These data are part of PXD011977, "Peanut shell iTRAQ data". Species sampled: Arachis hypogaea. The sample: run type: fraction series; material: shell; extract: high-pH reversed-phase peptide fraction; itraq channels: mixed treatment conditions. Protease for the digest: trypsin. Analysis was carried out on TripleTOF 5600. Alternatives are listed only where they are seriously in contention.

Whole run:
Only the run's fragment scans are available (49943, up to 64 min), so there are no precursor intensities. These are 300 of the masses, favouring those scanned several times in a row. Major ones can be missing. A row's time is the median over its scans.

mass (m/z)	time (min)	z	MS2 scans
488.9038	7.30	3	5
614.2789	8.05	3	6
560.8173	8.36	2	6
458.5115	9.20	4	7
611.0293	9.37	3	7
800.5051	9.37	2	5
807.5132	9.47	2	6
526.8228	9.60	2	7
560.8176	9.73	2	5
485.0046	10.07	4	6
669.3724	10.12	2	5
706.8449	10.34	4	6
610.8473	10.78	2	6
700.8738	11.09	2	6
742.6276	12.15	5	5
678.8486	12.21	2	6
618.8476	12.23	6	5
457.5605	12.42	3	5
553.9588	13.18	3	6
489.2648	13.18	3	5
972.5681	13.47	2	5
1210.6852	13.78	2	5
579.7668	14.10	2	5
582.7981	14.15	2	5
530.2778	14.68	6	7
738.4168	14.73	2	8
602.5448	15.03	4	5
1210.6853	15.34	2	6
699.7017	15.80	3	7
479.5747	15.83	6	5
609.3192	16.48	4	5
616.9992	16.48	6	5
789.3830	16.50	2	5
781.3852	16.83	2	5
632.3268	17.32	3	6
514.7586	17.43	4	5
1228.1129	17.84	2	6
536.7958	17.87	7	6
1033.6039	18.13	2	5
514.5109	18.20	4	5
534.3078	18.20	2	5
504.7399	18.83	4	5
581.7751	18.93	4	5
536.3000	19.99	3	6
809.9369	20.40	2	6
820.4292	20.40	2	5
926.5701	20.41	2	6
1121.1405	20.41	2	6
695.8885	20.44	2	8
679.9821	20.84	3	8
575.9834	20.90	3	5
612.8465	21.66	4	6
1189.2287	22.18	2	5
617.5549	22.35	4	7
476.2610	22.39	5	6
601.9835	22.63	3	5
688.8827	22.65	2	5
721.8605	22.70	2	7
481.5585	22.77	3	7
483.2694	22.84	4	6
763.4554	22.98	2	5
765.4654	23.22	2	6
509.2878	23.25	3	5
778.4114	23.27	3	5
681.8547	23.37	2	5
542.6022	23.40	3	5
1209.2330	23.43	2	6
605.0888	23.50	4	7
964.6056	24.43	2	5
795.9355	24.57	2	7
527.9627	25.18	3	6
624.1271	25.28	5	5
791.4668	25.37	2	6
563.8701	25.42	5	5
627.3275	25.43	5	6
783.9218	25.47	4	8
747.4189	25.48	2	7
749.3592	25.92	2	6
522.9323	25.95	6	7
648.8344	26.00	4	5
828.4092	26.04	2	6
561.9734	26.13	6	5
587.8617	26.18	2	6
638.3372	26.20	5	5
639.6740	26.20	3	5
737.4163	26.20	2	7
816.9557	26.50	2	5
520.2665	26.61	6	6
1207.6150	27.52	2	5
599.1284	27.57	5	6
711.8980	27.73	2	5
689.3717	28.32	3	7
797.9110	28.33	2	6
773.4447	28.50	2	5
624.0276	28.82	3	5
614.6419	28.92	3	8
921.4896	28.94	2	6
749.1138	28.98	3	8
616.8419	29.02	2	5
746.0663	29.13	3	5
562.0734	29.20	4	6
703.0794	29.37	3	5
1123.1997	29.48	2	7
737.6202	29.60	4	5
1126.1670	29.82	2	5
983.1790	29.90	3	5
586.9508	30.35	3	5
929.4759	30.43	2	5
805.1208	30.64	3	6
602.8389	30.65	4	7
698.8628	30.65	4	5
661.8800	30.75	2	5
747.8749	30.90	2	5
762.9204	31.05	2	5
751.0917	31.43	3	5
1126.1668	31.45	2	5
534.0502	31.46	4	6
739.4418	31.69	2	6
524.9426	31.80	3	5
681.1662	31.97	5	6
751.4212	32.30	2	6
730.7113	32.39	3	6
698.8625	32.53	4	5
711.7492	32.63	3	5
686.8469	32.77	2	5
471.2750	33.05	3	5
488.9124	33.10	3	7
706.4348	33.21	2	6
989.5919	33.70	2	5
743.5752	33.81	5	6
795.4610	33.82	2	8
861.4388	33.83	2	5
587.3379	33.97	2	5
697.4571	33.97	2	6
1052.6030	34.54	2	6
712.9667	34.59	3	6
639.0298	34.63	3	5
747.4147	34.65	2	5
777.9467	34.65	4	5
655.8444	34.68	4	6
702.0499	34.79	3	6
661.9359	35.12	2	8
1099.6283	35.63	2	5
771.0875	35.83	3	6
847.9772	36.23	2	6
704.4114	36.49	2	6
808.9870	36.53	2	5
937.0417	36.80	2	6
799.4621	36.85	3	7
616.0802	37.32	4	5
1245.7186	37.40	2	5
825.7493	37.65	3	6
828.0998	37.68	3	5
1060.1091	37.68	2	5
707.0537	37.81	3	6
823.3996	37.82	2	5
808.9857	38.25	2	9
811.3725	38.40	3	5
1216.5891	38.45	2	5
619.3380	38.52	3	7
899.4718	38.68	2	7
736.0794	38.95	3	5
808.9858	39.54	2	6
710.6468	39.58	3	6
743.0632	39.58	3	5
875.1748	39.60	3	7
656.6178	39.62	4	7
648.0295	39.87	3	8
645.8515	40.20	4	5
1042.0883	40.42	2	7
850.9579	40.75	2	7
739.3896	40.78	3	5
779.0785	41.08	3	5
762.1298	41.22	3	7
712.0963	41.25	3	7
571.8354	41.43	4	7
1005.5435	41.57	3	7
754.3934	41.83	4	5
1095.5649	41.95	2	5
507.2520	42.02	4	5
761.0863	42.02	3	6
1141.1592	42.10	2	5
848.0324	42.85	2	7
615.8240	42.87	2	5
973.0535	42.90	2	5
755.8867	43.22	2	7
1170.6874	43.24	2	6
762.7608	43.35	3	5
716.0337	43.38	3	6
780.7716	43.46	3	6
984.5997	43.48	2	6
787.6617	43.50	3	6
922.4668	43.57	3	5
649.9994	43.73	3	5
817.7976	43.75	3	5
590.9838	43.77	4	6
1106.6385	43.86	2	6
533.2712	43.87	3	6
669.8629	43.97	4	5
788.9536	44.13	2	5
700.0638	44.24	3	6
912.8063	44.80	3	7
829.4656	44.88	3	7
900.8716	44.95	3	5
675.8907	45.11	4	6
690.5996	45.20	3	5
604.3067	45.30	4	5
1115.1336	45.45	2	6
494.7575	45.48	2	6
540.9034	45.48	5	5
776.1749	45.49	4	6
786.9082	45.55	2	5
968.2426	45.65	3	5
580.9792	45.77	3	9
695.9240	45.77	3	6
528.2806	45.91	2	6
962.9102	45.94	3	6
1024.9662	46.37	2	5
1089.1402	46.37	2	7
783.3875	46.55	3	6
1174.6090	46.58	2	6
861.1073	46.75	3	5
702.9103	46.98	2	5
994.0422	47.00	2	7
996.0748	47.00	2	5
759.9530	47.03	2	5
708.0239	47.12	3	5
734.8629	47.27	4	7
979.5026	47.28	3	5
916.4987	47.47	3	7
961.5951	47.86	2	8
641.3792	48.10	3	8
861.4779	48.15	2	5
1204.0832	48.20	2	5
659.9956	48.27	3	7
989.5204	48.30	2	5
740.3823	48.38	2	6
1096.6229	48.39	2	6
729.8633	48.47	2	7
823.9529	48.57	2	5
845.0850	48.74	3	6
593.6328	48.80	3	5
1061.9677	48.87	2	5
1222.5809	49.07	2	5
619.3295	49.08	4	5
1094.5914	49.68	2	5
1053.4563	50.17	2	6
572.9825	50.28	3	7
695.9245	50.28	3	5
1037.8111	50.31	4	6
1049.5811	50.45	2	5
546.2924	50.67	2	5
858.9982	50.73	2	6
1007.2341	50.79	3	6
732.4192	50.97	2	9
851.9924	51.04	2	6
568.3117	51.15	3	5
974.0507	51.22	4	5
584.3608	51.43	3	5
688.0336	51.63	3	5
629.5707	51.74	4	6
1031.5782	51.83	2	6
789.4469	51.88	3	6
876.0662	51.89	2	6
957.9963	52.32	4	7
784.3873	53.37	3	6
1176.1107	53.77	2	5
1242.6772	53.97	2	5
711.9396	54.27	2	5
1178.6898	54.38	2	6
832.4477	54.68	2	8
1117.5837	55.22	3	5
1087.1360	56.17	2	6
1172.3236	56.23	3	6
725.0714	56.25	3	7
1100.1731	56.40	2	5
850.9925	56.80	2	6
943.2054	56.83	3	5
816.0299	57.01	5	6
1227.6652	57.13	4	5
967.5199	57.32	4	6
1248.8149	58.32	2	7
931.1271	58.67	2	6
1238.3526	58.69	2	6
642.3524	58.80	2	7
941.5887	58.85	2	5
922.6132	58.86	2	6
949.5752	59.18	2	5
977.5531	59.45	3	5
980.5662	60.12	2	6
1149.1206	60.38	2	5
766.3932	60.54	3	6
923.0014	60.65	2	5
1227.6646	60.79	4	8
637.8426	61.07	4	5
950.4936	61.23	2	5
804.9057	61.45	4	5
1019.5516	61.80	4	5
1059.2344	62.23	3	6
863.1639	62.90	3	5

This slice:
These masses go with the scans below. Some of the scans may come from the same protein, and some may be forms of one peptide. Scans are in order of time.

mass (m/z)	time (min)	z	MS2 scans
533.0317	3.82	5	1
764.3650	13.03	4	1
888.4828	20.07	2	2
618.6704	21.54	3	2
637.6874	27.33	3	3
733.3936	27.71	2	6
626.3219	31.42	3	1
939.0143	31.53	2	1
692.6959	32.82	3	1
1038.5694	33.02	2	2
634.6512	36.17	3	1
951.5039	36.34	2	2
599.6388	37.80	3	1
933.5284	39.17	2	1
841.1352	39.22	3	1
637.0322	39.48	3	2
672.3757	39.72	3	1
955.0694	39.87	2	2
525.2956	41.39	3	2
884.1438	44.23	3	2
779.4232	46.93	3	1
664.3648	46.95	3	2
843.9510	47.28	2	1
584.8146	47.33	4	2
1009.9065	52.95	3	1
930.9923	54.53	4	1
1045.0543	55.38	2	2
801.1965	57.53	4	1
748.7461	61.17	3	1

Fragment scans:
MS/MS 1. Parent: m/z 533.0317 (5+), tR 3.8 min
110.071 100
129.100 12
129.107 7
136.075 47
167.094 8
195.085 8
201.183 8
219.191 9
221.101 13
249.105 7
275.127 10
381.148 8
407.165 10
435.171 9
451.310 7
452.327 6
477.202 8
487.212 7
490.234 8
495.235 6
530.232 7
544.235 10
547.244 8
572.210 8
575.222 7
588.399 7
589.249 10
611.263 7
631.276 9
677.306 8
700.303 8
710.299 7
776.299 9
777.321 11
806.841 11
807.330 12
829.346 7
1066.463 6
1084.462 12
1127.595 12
Possible sequences: unidentified

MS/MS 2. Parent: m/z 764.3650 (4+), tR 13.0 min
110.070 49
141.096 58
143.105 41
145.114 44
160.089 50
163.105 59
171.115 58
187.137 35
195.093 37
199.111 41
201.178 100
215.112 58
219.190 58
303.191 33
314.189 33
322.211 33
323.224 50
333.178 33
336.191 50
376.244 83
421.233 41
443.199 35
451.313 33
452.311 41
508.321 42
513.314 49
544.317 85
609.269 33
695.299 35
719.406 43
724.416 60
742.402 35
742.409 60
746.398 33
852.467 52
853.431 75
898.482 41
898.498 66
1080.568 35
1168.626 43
Possible sequences:
- [iTRAQ8plex]-AHGTAVGLPTEDDM[Oxidation]GNSEVGHN[Deamidated]ALGAGR	likely
Protein: 2,3-bisphosphoglycerate-independent phosphoglycerate mutase (Ahy_A04g018609, A0A445DE35), if the peptide is right
Identified fragments: 544.317 (y6), 376.244 (b1), 853.431 (y9), 898.498 (b7), 742.409 (b5), 215.112 (y2-NH3), 336.191 (b4++), 110.070 (immonium H), 513.314 (b2)

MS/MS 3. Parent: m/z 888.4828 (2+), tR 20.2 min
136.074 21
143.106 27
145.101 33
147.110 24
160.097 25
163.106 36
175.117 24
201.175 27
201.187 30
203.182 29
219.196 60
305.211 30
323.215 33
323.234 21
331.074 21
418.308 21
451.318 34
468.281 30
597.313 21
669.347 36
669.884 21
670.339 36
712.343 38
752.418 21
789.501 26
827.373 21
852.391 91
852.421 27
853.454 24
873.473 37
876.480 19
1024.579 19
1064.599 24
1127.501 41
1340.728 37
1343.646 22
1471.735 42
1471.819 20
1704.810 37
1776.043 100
Possible sequences:
- [iTRAQ8plex]-YEN[Deamidated]DWNVVK[iTRAQ8plex]	confident
Protein: 2,3-bisphosphoglycerate-independent phosphoglycerate mutase (Ahy_A04g018609, A0A445DE35)
Identified fragments: 1127.501 (b6), 712.343 (b3), 451.318 (y1), 305.211 (cleaved tag), 468.281 (b1), 1064.599 (y6), 136.074 (immonium Y), 597.313 (b2), 827.373 (b4)

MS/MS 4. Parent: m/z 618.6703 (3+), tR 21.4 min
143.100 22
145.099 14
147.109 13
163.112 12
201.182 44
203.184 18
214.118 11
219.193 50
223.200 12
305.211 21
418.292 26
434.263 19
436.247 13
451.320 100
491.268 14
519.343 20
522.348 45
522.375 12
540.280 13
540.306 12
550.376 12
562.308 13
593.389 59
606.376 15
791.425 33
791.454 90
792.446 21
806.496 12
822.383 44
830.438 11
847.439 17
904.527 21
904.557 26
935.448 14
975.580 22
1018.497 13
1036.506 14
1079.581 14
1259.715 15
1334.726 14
Possible sequences:
- [iTRAQ8plex]-GEALDGITQDVK[iTRAQ8plex]	probable
Protein: Polyribonucleotide nucleotidyltransferase 2, mitochondrial (Ahy_B05g074516, A0A444YZ41)
Identified fragments: 451.320 (y1), 305.211 (cleaved tag), 847.439 (b6), 491.268 (b2), 562.308 (b3), 550.376 (y2)
Probable second peptide in the scan: [iTRAQ8plex]-TISANIAANVAAK[iTRAQ8plex]/3 at m/z 618.03, with 519.343 (b2), 522.348 (y2), 593.389 (y3), 806.496 (y5), 904.527 (b6), 1259.715 (b10)

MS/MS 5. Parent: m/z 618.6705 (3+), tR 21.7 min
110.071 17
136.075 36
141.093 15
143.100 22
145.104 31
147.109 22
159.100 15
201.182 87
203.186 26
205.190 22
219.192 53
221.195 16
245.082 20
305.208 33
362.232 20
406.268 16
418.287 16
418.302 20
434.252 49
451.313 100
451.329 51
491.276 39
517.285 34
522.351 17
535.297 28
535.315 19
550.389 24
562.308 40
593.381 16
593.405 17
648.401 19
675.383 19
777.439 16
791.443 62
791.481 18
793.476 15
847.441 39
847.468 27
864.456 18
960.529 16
The same precursor as scan 4 and at about the same time. Recurring here: scan 4's b2, b3, b6, y1 and y2.
Possible sequences:
- [iTRAQ8plex]-GEALDGITQDVK[iTRAQ8plex]	confident
Protein: Polyribonucleotide nucleotidyltransferase 2, mitochondrial (Ahy_B05g074516, A0A444YZ41)
Identified fragments: 451.313 (y1), 562.308 (b3), 847.441 (b6), 491.276 (b2), 550.389 (y2), 362.232 (b1), 960.529 (b7), 793.476 (y4)

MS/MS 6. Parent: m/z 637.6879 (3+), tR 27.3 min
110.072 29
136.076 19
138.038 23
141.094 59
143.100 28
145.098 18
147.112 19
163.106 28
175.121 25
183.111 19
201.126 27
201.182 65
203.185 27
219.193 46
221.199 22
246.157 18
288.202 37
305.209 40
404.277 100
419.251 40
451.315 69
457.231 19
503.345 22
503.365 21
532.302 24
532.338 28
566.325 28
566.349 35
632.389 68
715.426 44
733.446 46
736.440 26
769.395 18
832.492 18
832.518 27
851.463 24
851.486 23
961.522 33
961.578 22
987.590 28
Possible sequences:
- [iTRAQ8plex]-VVETVEVDGLDK[iTRAQ8plex]	confident
Protein: Uncharacterized protein (Ahy_A01g004696, A0A445EWU9)
Identified fragments: 404.277 (b1), 451.315 (y1), 632.389 (b3), 733.446 (b4), 715.426 (b4-H2O), 305.209 (cleaved tag), 566.349 (y2), 832.518 (b5), 736.440 (y4), 851.486 (y5), 503.345 (b2)

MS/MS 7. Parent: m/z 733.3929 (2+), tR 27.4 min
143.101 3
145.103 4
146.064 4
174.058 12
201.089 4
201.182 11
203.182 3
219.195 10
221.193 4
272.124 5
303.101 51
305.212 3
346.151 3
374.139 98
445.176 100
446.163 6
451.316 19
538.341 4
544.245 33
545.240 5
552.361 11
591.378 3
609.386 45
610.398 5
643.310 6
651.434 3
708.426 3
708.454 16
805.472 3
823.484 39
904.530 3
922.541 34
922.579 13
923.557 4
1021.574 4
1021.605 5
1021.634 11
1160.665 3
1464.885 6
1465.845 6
Possible sequences:
- [Acetyl]-MEAAVVDVGTK[iTRAQ8plex]	confident
Protein: Actin-related protein 7 (Ahy_A03g015947, A0A445E1N6)
Identified fragments: 445.176 (b4), 374.139 (b3), 303.101 (b2), 609.386 (y3), 823.484 (y5), 922.541 (y6), 544.245 (b5), 451.316 (y1), 708.454 (y4), 174.058 (b1), 552.361 (y2), 1021.634 (y7), 643.310 (b6), 272.124 (int EAA), 146.064 (a1), 305.212 (cleaved tag), 805.472 (y5-H2O), 904.530 (y6-H2O), 591.378 (y3-H2O)

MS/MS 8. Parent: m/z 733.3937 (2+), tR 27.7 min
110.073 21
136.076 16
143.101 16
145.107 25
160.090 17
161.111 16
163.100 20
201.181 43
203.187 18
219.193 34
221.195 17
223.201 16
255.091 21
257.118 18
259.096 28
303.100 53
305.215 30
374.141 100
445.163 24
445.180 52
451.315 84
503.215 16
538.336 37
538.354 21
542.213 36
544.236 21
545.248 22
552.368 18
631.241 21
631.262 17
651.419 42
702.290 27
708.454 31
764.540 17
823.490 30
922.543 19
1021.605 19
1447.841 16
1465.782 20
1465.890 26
Same precursor as scan 7 and at about the same time. Shared peaks include that scan's b3, b4, b5, y1, y2, y4, y5 and y6.
Possible sequences:
- [Acetyl]-MEAAVVDVGTK[iTRAQ8plex]	confident
Protein: Actin-related protein 7 (Ahy_A03g015947, A0A445E1N6)
Identified fragments: 374.141 (b3), 451.315 (y1), 303.100 (b2), 445.180 (b4), 708.454 (y4), 823.490 (y5), 544.236 (b5), 1465.782 (parent), 922.543 (y6), 1021.605 (y7), 552.368 (y2)

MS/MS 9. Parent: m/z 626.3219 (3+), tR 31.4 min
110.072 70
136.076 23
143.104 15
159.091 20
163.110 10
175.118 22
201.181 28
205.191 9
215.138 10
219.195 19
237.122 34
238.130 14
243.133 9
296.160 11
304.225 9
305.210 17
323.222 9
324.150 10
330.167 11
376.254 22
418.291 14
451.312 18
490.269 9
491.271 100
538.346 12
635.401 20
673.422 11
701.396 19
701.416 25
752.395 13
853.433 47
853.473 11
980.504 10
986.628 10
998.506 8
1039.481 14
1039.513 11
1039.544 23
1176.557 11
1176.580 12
Possible sequences:
- [iTRAQ8plex]-ADPIHWTSLEFTR	confident
Protein: Protein SGT1 homolog (Ahy_B05g073887, A0A444YXB6)
Identified fragments: 491.271 (b2), 110.072 (immonium H), 853.433 (y7), 701.416 (b4), 376.254 (b1), 175.118 (y1), 159.091 (immonium W), 305.210 (cleaved tag), 752.395 (y6), 1176.580 (y9), 673.422 (a4), 1039.513 (y8), 330.167 (int SLE), 215.138 (int LE-CO), 243.133 (int LE)

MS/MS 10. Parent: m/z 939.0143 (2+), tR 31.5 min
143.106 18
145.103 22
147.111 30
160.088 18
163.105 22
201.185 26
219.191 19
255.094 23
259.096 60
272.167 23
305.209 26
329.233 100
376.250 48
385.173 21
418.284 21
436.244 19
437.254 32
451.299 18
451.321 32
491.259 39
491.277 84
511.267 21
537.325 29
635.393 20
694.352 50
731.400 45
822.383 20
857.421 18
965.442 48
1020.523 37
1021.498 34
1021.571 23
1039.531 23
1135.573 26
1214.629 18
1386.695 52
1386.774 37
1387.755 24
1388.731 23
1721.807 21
Same neutral mass as scan 9, in a different charge state and at about the same time. Recurring here: that scan's b1, b2 and y8.
Possible sequences:
- [iTRAQ8plex]-ADPIHWTSLEFTR	probable
Protein: Protein SGT1 homolog (Ahy_B05g073887, A0A444YXB6)
Identified fragments: 491.277 (b2), 1386.695 (y11), 376.250 (b1), 1021.498 (y8-H2O), 1039.531 (y8), 511.267 (y8-H2O++)

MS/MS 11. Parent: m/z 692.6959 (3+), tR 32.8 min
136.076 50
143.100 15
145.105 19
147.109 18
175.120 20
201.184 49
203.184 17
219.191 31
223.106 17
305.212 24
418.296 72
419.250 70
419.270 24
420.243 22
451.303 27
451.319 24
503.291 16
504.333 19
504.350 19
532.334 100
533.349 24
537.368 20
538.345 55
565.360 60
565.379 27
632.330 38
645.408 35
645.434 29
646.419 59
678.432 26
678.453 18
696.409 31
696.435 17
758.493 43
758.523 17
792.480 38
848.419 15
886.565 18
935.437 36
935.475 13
Possible sequences:
- [iTRAQ8plex]-LFIGGVSYSTDEQSLR	confident
Protein: RRM domain-containing protein (Ahy_B10g105262, A0A444X7K9)
Identified fragments: 418.296 (b1), 565.360 (b2), 136.076 (immonium Y), 632.330 (y5), 792.480 (b5), 935.437 (y8), 305.212 (cleaved tag), 537.368 (a2), 175.120 (y1), 678.453 (b3), 503.291 (y4), 848.419 (y7)

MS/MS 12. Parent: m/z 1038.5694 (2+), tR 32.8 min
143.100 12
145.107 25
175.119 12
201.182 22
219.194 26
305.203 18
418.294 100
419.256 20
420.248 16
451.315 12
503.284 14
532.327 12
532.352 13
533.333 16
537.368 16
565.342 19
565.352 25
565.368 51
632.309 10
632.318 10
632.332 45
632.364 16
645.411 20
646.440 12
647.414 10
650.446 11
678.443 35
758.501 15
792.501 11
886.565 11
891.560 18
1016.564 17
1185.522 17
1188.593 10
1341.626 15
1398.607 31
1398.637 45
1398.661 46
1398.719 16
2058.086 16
The same neutral mass as scan 11, in a different charge state and at about the same time. The peaks in common include scan 11's b1, b2, b3, y1, y4 and y5.
Possible sequences:
- [iTRAQ8plex]-LFIGGVSYSTDEQSLR	confident
Protein: RRM domain-containing protein (Ahy_B10g105262, A0A444X7K9)
Identified fragments: 418.294 (b1), 565.368 (b2), 1398.661 (y13), 632.332 (y5), 678.443 (b3), 891.560 (b6), 1185.522 (y10), 537.368 (a2), 1341.626 (y12), 503.284 (y4), 175.119 (y1), 650.446 (a3), 792.501 (b5)

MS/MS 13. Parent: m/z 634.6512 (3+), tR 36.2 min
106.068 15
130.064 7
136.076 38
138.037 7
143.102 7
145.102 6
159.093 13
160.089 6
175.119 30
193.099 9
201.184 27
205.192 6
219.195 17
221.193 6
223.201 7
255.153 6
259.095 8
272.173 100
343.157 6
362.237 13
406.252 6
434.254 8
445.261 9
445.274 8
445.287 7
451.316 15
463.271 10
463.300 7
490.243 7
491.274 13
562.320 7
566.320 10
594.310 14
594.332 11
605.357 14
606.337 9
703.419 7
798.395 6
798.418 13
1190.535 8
Possible sequences:
- [iTRAQ8plex]-GTMFGYNDLIVDPR	probable
Protein: 3-deoxy-8-phosphooctulonate synthase (Ahy_A04g017877, A0A445DCB5)
Identified fragments: 272.173 (y2), 136.076 (immonium Y), 175.119 (y1), 798.418 (b5), 362.237 (b1), 594.332 (b3), 566.320 (a3), 1190.535 (b8), 445.274 (b2-H2O)

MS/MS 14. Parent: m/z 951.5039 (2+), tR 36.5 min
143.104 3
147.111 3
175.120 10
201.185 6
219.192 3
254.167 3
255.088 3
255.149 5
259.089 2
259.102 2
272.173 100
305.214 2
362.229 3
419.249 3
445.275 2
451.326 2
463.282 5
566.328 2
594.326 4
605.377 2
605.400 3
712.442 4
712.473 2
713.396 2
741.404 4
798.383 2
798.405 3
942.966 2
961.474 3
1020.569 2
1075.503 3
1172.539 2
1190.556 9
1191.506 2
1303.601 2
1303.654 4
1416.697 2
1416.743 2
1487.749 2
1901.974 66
The same neutral mass as scan 13, in a different charge state and at about the same time. The peaks in common include scan 13's b1, b3, b5, b8, y1 and y2.
Possible sequences:
- [iTRAQ8plex]-GTMFGYNDLIVDPR	confident
Protein: 3-deoxy-8-phosphooctulonate synthase (Ahy_A04g017877, A0A445DCB5)
Identified fragments: 272.173 (y2), 1901.974 (parent), 175.120 (y1), 1190.556 (b8), 463.282 (b2), 255.149 (y2-NH3), 1303.654 (b9), 741.404 (b4), 712.442 (y6), 594.326 (b3), 362.229 (b1), 798.405 (b5), 961.474 (b6), 1075.503 (b7), 566.328 (a3), 1172.539 (b8-H2O), 445.275 (b2-H2O), 305.214 (cleaved tag), 713.396 (a4), 1416.697 (b10), 942.966 (parent-NH3++)

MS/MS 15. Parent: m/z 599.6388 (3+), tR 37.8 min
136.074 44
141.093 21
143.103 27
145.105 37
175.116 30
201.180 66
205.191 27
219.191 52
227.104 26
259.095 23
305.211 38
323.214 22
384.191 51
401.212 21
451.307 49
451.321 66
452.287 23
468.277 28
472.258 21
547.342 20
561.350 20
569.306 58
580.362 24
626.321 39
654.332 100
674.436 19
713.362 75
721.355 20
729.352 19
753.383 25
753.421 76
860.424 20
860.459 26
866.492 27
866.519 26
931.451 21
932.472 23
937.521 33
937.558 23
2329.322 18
Possible sequences:
- [iTRAQ8plex]-FSDVLAFSGPAPER	confident
Protein: NADP-dependent oxidoreductase domain-containing protein (Ahy_B09g100165, A0A444XW20)
Identified fragments: 654.332 (b3), 753.421 (b4), 713.362 (y7), 569.306 (y5), 384.191 (y3-NH3), 626.321 (y6), 305.211 (cleaved tag), 937.521 (b6), 175.116 (y1), 866.492 (b5), 227.104 (int PE), 452.287 (b1), 472.258 (y4), 931.451 (y9), 401.212 (y3), 860.424 (y8)

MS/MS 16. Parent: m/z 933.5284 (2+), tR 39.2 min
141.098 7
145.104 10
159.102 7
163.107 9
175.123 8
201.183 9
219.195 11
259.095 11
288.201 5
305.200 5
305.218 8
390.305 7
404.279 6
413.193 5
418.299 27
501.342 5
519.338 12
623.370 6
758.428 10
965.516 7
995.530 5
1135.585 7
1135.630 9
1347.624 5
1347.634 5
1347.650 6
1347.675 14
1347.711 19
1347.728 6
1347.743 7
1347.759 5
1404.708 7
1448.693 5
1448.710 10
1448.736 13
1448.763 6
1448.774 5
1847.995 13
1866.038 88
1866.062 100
Possible sequences:
- [iTRAQ8plex]-LTPDTYIGAAAELAR	probable
Protein: Adenylosuccinate lyase (Ahy_B07g087856, A0A444YD57)
Identified fragments: 418.299 (b1), 1347.675 (y13), 1448.736 (y14), 519.338 (b2), 758.428 (y8), 1135.630 (y11), 390.305 (a1), 995.530 (b6), 501.342 (b2-H2O)

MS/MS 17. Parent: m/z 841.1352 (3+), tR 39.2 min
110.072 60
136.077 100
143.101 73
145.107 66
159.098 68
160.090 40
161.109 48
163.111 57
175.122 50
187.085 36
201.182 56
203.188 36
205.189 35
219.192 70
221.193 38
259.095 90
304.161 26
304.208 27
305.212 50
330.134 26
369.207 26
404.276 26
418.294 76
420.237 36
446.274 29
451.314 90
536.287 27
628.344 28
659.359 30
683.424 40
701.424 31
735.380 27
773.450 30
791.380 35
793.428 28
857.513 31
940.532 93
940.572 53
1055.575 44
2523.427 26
Possible sequences: no reliable match

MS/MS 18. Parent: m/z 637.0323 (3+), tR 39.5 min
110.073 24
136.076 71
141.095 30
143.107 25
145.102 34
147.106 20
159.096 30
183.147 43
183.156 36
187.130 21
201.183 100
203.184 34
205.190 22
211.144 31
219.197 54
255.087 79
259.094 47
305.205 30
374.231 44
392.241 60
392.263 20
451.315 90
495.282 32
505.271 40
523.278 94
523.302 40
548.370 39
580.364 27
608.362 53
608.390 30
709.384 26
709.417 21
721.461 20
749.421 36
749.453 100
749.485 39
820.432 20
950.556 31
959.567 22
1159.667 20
Possible sequences:
- [iTRAQ8plex]-SMLIPLLQEEK[iTRAQ8plex]	confident
Protein: Uncharacterized protein (Ahy_B01g055664, A0A445AWT5)
Identified fragments: 749.453 (b4), 523.278 (b2), 451.315 (y1), 392.241 (b1), 505.271 (b2-H2O), 495.282 (a2), 950.556 (y5), 580.364 (y2), 709.417 (y3), 721.461 (a4), 820.432 (y4-NH3)

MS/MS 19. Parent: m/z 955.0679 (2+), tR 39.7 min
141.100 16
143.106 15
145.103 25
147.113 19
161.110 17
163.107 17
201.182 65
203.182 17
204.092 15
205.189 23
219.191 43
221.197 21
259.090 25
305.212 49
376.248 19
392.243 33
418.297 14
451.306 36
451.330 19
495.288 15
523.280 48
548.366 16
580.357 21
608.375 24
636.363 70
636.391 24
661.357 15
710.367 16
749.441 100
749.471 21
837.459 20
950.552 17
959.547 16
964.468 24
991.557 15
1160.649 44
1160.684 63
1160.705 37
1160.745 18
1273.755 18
The same neutral mass as scan 18, at another charge and at about the same time. Recurring here: scan 18's b1, b2, b4, y1, y2 and y5.
Possible sequences:
- [iTRAQ8plex]-SMLIPLLQEEK[iTRAQ8plex]	confident
Protein: Uncharacterized protein (Ahy_B01g055664, A0A445AWT5)
Identified fragments: 749.441 (b4), 636.363 (b3), 1160.684 (y7), 305.212 (cleaved tag), 523.280 (b2), 451.306 (y1), 392.243 (b1), 608.375 (a3), 580.357 (y2), 837.459 (y4), 1273.755 (y8), 950.552 (y5), 710.367 (int PLLQEE), 495.288 (a2)

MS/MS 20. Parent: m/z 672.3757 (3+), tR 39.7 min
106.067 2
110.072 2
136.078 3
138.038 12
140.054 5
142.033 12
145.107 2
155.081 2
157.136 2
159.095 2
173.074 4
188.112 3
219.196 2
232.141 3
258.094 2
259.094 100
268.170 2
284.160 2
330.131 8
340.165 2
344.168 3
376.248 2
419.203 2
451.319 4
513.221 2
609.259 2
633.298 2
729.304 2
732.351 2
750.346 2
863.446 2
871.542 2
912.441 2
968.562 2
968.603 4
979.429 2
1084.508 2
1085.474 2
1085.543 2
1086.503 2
Possible sequences:
- [iTRAQ8plex]-ADDGSILAPGLAATLAVR	probable
Protein: Elongator complex protein 2 (Ahy_A04g019143, A0A445DFD3)
Identified fragments: 968.603 (y10), 376.248 (b1), 750.346 (b5), 732.351 (b5-H2O), 863.446 (b6), 871.542 (y9)

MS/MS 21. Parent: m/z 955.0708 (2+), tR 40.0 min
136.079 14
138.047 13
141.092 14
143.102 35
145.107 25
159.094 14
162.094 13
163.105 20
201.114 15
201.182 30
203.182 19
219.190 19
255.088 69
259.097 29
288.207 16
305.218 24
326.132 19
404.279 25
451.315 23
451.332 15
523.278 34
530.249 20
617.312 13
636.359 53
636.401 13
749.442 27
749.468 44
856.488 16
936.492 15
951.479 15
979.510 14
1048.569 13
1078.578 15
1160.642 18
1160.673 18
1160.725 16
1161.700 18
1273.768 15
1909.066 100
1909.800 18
The same precursor as scan 19 and at about the same time. The peaks in common include scan 19's b2, b3, b4, y1, y7 and y8.
Possible sequences:
- [iTRAQ8plex]-SMLIPLLQEEK[iTRAQ8plex]	probable
Protein: Uncharacterized protein (Ahy_B01g055664, A0A445AWT5)
Identified fragments: 636.359 (b3), 523.278 (b2), 749.442 (b4), 451.315 (y1), 1160.673 (y7), 1273.768 (y8)

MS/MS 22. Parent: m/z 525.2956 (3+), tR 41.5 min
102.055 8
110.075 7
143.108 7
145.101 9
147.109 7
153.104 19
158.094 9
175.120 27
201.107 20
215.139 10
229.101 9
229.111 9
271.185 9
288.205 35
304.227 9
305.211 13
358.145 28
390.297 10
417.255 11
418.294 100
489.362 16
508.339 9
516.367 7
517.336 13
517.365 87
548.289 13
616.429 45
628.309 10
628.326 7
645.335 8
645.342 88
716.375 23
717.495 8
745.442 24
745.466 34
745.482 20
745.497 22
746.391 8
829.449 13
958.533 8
Possible sequences: unknown

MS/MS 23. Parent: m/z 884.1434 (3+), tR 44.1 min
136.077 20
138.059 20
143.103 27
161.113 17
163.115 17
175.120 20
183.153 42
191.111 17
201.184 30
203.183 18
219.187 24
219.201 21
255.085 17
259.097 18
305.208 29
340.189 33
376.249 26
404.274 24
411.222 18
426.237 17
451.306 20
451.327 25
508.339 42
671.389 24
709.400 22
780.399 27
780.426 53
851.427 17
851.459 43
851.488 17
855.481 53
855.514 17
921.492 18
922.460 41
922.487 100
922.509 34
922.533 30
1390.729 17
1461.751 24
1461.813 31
Possible sequences:
- [iTRAQ8plex]-VSSMAAAPIEAVFTDPSYGK[iTRAQ8plex] with an M+1 precursor	probable
Protein: Polyribonucleotide nucleotidyltransferase 2, mitochondrial (Ahy_B05g074516, A0A444YZ41)
Identified fragments: 922.487 (b7), 780.426 (b5), 855.481 (y5), 851.459 (b6), 508.339 (y2), 340.189 (int PIE), 451.327 (y1), 404.274 (b1), 136.077 (immonium Y), 411.222 (int APIE)

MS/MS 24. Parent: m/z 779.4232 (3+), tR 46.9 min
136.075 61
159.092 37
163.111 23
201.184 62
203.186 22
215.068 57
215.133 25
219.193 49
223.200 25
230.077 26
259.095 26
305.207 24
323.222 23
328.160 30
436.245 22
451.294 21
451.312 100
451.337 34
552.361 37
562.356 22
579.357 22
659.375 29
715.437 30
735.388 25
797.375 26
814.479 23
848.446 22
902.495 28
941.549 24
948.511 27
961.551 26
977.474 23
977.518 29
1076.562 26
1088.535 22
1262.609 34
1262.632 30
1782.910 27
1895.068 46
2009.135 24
Possible sequences:
- [iTRAQ8plex]-MANNLEVDALFVYTK[iTRAQ8plex]	confident
Protein: Pyruvate kinase (Ahy_A09g043544, A0A445BII9)
Identified fragments: 451.312 (y1), 136.075 (immonium Y), 552.361 (y2), 715.437 (y3), 1262.632 (b9), 977.518 (b6), 1076.562 (b7), 961.551 (y5), 735.388 (b4), 814.479 (y4), 848.446 (b5), 436.245 (b1)

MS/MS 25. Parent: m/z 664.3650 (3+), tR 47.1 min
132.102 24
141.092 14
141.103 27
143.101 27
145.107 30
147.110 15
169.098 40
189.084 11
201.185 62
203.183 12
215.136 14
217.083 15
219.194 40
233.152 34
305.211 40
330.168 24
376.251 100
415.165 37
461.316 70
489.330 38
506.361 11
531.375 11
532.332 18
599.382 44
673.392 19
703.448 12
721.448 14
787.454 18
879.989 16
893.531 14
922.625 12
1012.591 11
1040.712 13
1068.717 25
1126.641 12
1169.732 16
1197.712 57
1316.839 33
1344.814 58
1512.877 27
Possible sequences:
- [iTRAQ8plex]-AIK[iTRAQ8plex]FEFPAMDTL	confident
Protein: Ribulose bisphosphate carboxylase large chain (rbcL, A0A191UJ50)
Identified fragments: 376.251 (b1), 461.316 (b3++), 1344.814 (b6), 599.382 (b5++), 169.098 (int PA), 305.211 (cleaved tag), 489.330 (b2), 415.165 (int PAMD), 233.152 (y2), 1512.877 (b8), 141.103 (int PA-CO), 1068.717 (b4), 132.102 (y1), 330.168 (y3-H2O), 879.989 (b10++), 217.083 (int DT), 215.136 (y2-H2O), 721.448 (b7++), 1040.712 (a4)

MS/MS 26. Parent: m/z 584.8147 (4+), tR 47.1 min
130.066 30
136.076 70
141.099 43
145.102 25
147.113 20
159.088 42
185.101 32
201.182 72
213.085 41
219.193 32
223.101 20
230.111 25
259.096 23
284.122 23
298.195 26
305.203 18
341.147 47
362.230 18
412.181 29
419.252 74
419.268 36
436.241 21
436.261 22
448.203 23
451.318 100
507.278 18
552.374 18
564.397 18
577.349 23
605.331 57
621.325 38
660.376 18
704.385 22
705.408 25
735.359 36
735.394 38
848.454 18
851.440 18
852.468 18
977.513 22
Same neutral mass as scan 24, in a different charge state and at about the same time. Recurring here: that scan's b4, b5, b6, y1 and y2.
Possible sequences:
- [iTRAQ8plex]-MANNLEVDALFVYTK[iTRAQ8plex]	probable
Protein: Pyruvate kinase (Ahy_A09g043544, A0A445BII9)
Identified fragments: 451.318 (y1), 136.076 (immonium Y), 621.325 (b3), 735.394 (b4), 977.513 (b6), 436.261 (b1), 552.374 (y2), 848.454 (b5)

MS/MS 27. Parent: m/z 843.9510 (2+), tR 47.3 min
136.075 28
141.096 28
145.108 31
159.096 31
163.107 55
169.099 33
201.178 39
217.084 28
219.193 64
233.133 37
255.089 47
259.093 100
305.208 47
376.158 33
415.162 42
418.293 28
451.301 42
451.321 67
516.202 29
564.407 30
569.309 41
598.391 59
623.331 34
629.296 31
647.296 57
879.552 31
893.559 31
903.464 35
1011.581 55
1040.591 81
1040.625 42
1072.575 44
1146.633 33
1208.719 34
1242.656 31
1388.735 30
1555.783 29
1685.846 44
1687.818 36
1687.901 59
Possible sequences:
- AIK[iTRAQ8plex]FEFPAMDTL	unlikely
Protein: Ribulose bisphosphate carboxylase large chain (rbcL, A0A191UJ50), if the peptide is right
Identified fragments: 647.296 (y6), 1040.625 (b6), 1208.719 (b8), 629.296 (y6-H2O), 1555.783 (b11)

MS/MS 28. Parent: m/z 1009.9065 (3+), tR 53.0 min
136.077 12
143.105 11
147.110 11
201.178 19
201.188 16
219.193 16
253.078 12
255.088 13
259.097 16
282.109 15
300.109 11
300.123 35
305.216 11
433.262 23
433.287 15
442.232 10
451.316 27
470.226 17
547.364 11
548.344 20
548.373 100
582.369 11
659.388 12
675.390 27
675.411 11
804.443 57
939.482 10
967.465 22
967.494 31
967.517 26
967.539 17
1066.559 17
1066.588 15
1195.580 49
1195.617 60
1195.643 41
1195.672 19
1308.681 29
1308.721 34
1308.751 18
Possible sequences:
- [iTRAQ8plex]-QLEEYVEIPSDIGITFNVQPK[iTRAQ8plex]	probable
Protein: 2,3-bisphosphoglycerate-independent phosphoglycerate mutase (Ahy_A04g018609, A0A445DE35)
Identified fragments: 548.373 (y2), 1195.617 (b7), 804.443 (b4), 967.494 (b5), 1308.681 (b8), 451.316 (y1), 675.390 (b3), 433.262 (b1), 1066.559 (b6), 136.077 (immonium Y), 659.388 (y3-NH3)

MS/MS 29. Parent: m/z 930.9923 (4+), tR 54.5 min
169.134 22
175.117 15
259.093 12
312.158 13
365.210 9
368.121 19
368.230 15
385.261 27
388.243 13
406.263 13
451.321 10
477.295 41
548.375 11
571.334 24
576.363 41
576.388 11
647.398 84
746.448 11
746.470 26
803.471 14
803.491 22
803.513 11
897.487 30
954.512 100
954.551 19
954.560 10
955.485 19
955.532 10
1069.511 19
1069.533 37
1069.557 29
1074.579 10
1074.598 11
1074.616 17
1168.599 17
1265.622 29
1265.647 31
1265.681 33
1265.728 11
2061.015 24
Possible sequences:
- [iTRAQ8plex]-TAVAVGVDGIFMEVHDDPLNAPVDGPTQWPLR	confident
Protein: 3-deoxy-8-phosphooctulonate synthase (Ahy_A04g017877, A0A445DCB5)
Identified fragments: 954.512 (y8), 647.398 (b4), 576.363 (b3), 477.295 (b2), 1069.533 (y9), 1265.647 (y11), 897.487 (y7), 385.261 (y3), 746.470 (b5), 2061.015 (b17), 571.334 (y4), 803.491 (b6), 368.121 (int HDD), 1168.599 (y10), 1074.616 (b9), 175.117 (y1), 368.230 (y3-NH3), 406.263 (b1), 548.375 (a3)

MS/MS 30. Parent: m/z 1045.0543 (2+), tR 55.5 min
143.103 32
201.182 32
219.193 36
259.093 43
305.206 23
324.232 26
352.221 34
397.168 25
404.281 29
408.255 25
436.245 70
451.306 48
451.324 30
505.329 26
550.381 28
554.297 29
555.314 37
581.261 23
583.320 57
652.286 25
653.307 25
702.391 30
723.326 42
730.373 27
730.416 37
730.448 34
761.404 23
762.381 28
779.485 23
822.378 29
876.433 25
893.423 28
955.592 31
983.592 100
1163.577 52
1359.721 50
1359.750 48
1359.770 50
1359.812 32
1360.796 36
Possible sequences:
- [iTRAQ8plex]-MFFPYTQAGLLLVER	possible
Protein: Uncharacterized protein (Ahy_B01g055664, A0A445AWT5), if the peptide is right
Identified fragments: 436.245 (b1), 583.320 (b2), 1359.770 (y12), 702.391 (a3), 408.255 (a1)

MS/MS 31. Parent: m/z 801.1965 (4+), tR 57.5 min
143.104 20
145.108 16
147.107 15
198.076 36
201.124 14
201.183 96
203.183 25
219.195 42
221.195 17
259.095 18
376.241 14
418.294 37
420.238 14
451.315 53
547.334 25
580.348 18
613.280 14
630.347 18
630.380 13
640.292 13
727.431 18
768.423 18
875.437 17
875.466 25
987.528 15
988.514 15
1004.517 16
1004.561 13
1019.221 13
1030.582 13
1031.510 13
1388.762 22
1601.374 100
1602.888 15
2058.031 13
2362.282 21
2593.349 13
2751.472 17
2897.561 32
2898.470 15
Possible sequences:
- [iTRAQ8plex]-LEGERDITLGFVDLLRDDFIEK[iTRAQ8plex]	probable
Protein: Ribulose bisphosphate carboxylase large chain (rbcL, A0A191UJ50)
Identified fragments: 1601.374 (parent++), 451.315 (y1), 418.294 (b1), 875.466 (b13++), 547.334 (b2), 1388.762 (b10), 2362.282 (b18), 768.423 (b11++), 2751.472 (b21), 1004.517 (b6)

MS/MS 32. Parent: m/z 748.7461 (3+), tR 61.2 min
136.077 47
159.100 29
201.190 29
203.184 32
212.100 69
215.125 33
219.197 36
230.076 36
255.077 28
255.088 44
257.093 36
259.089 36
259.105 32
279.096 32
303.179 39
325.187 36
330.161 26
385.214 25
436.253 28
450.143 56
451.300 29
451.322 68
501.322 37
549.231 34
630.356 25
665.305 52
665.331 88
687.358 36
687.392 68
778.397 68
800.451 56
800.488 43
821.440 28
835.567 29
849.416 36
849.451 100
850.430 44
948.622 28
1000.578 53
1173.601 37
Possible sequences:
- [iTRAQ8plex]-MNDIAPNLASLIGEVVGAR	confident
Protein: Nucleolar protein 56 (Ahy_B05g075329, A0A444Z111)
Identified fragments: 849.451 (b5), 665.331 (b3), 778.397 (b4), 687.392 (y7), 800.451 (y8), 1000.578 (y10), 303.179 (y3), 501.322 (y5), 1173.601 (b8), 325.187 (int PNL), 436.253 (b1), 385.214 (y4-NH3), 630.356 (y6)

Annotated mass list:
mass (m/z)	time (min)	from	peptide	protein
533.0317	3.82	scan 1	unknown	-
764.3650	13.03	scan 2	[iTRAQ8plex]-AHGTAVGLPTEDDM[Oxidation]GNSEVGHN[Deamidated]ALGAGR (uncertain)	2,3-bisphosphoglycerate-independent phosphoglycerate mutase (A0A445DE35), if the peptide is right
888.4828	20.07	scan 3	[iTRAQ8plex]-YEN[Deamidated]DWNVVK[iTRAQ8plex]	2,3-bisphosphoglycerate-independent phosphoglycerate mutase (A0A445DE35)
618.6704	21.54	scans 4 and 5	[iTRAQ8plex]-GEALDGITQDVK[iTRAQ8plex]	Polyribonucleotide nucleotidyltransferase 2, mitochondrial (A0A444YZ41)
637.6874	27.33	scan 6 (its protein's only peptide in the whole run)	[iTRAQ8plex]-VVETVEVDGLDK[iTRAQ8plex]	Uncharacterized protein (A0A445EWU9) (rests on one peptide)
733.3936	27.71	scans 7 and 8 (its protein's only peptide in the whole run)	[Acetyl]-MEAAVVDVGTK[iTRAQ8plex]	Actin-related protein 7 (A0A445E1N6) (rests on one peptide)
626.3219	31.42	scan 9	[iTRAQ8plex]-ADPIHWTSLEFTR	Protein SGT1 homolog (A0A444YXB6)
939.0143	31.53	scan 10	[iTRAQ8plex]-ADPIHWTSLEFTR	Protein SGT1 homolog (A0A444YXB6)
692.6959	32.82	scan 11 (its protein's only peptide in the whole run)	[iTRAQ8plex]-LFIGGVSYSTDEQSLR	RRM domain-containing protein (A0A444X7K9) (rests on one peptide)
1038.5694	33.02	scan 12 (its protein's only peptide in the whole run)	[iTRAQ8plex]-LFIGGVSYSTDEQSLR	RRM domain-containing protein (A0A444X7K9) (rests on one peptide)
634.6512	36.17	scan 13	[iTRAQ8plex]-GTMFGYNDLIVDPR	3-deoxy-8-phosphooctulonate synthase (A0A445DCB5)
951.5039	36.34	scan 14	[iTRAQ8plex]-GTMFGYNDLIVDPR	3-deoxy-8-phosphooctulonate synthase (A0A445DCB5)
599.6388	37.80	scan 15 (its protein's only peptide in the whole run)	[iTRAQ8plex]-FSDVLAFSGPAPER	NADP-dependent oxidoreductase domain-containing protein (A0A444XW20) (rests on one peptide)
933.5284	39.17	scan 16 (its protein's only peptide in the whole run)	[iTRAQ8plex]-LTPDTYIGAAAELAR	Adenylosuccinate lyase (A0A444YD57) (rests on one peptide)
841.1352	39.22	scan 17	unknown	-
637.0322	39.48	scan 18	[iTRAQ8plex]-SMLIPLLQEEK[iTRAQ8plex]	Uncharacterized protein (A0A445AWT5)
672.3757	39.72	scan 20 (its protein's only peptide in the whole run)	[iTRAQ8plex]-ADDGSILAPGLAATLAVR	Elongator complex protein 2 (A0A445DFD3) (rests on one peptide)
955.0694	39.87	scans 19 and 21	[iTRAQ8plex]-SMLIPLLQEEK[iTRAQ8plex]	Uncharacterized protein (A0A445AWT5)
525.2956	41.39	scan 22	unknown	-
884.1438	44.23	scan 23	[iTRAQ8plex]-VSSMAAAPIEAVFTDPSYGK[iTRAQ8plex] with an M+1 precursor	Polyribonucleotide nucleotidyltransferase 2, mitochondrial (A0A444YZ41)
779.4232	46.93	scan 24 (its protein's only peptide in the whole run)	[iTRAQ8plex]-MANNLEVDALFVYTK[iTRAQ8plex]	Pyruvate kinase (A0A445BII9) (rests on one peptide)
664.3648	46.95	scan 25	[iTRAQ8plex]-AIK[iTRAQ8plex]FEFPAMDTL	rbcL
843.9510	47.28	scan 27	AIK[iTRAQ8plex]FEFPAMDTL (only a guess)	rbcL, if the peptide is right
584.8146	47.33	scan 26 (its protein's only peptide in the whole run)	[iTRAQ8plex]-MANNLEVDALFVYTK[iTRAQ8plex]	Pyruvate kinase (A0A445BII9) (rests on one peptide)
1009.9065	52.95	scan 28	[iTRAQ8plex]-QLEEYVEIPSDIGITFNVQPK[iTRAQ8plex]	2,3-bisphosphoglycerate-independent phosphoglycerate mutase (A0A445DE35)
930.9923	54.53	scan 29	[iTRAQ8plex]-TAVAVGVDGIFMEVHDDPLNAPVDGPTQWPLR	3-deoxy-8-phosphooctulonate synthase (A0A445DCB5)
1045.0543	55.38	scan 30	[iTRAQ8plex]-MFFPYTQAGLLLVER (uncertain)	Uncharacterized protein (A0A445AWT5), if the peptide is right
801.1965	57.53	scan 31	[iTRAQ8plex]-LEGERDITLGFVDLLRDDFIEK[iTRAQ8plex]	rbcL
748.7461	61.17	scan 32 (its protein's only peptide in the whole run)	[iTRAQ8plex]-MNDIAPNLASLIGEVVGAR	Nucleolar protein 56 (A0A444Z111) (rests on one peptide)

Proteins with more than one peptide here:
- Scans 3 and 28: 2 peptides of 2,3-bisphosphoglycerate-independent phosphoglycerate mutase (Ahy_A04g018609, A0A445DE35). These scans cover residues 215-223 and 381-401 of its 560 residues. Scan 2 may belong here too.
- Scans 4, 5 and 23: 2 peptides of Polyribonucleotide nucleotidyltransferase 2, mitochondrial (Ahy_B05g074516, A0A444YZ41). These scans cover residues 294-313 and 317-328 of its 1004 residues.
- Scans 13, 14 and 29: 2 peptides of 3-deoxy-8-phosphooctulonate synthase (Ahy_A04g017877, A0A445DCB5). These scans cover residues 167-180 and 228-259 of its 290 residues.
- Scans 25 and 31: 2 peptides of Ribulose bisphosphate carboxylase large chain (rbcL, A0A191UJ50). These scans cover residues 335-356 and 464-475 of its 475 residues. Scan 27 may belong here too.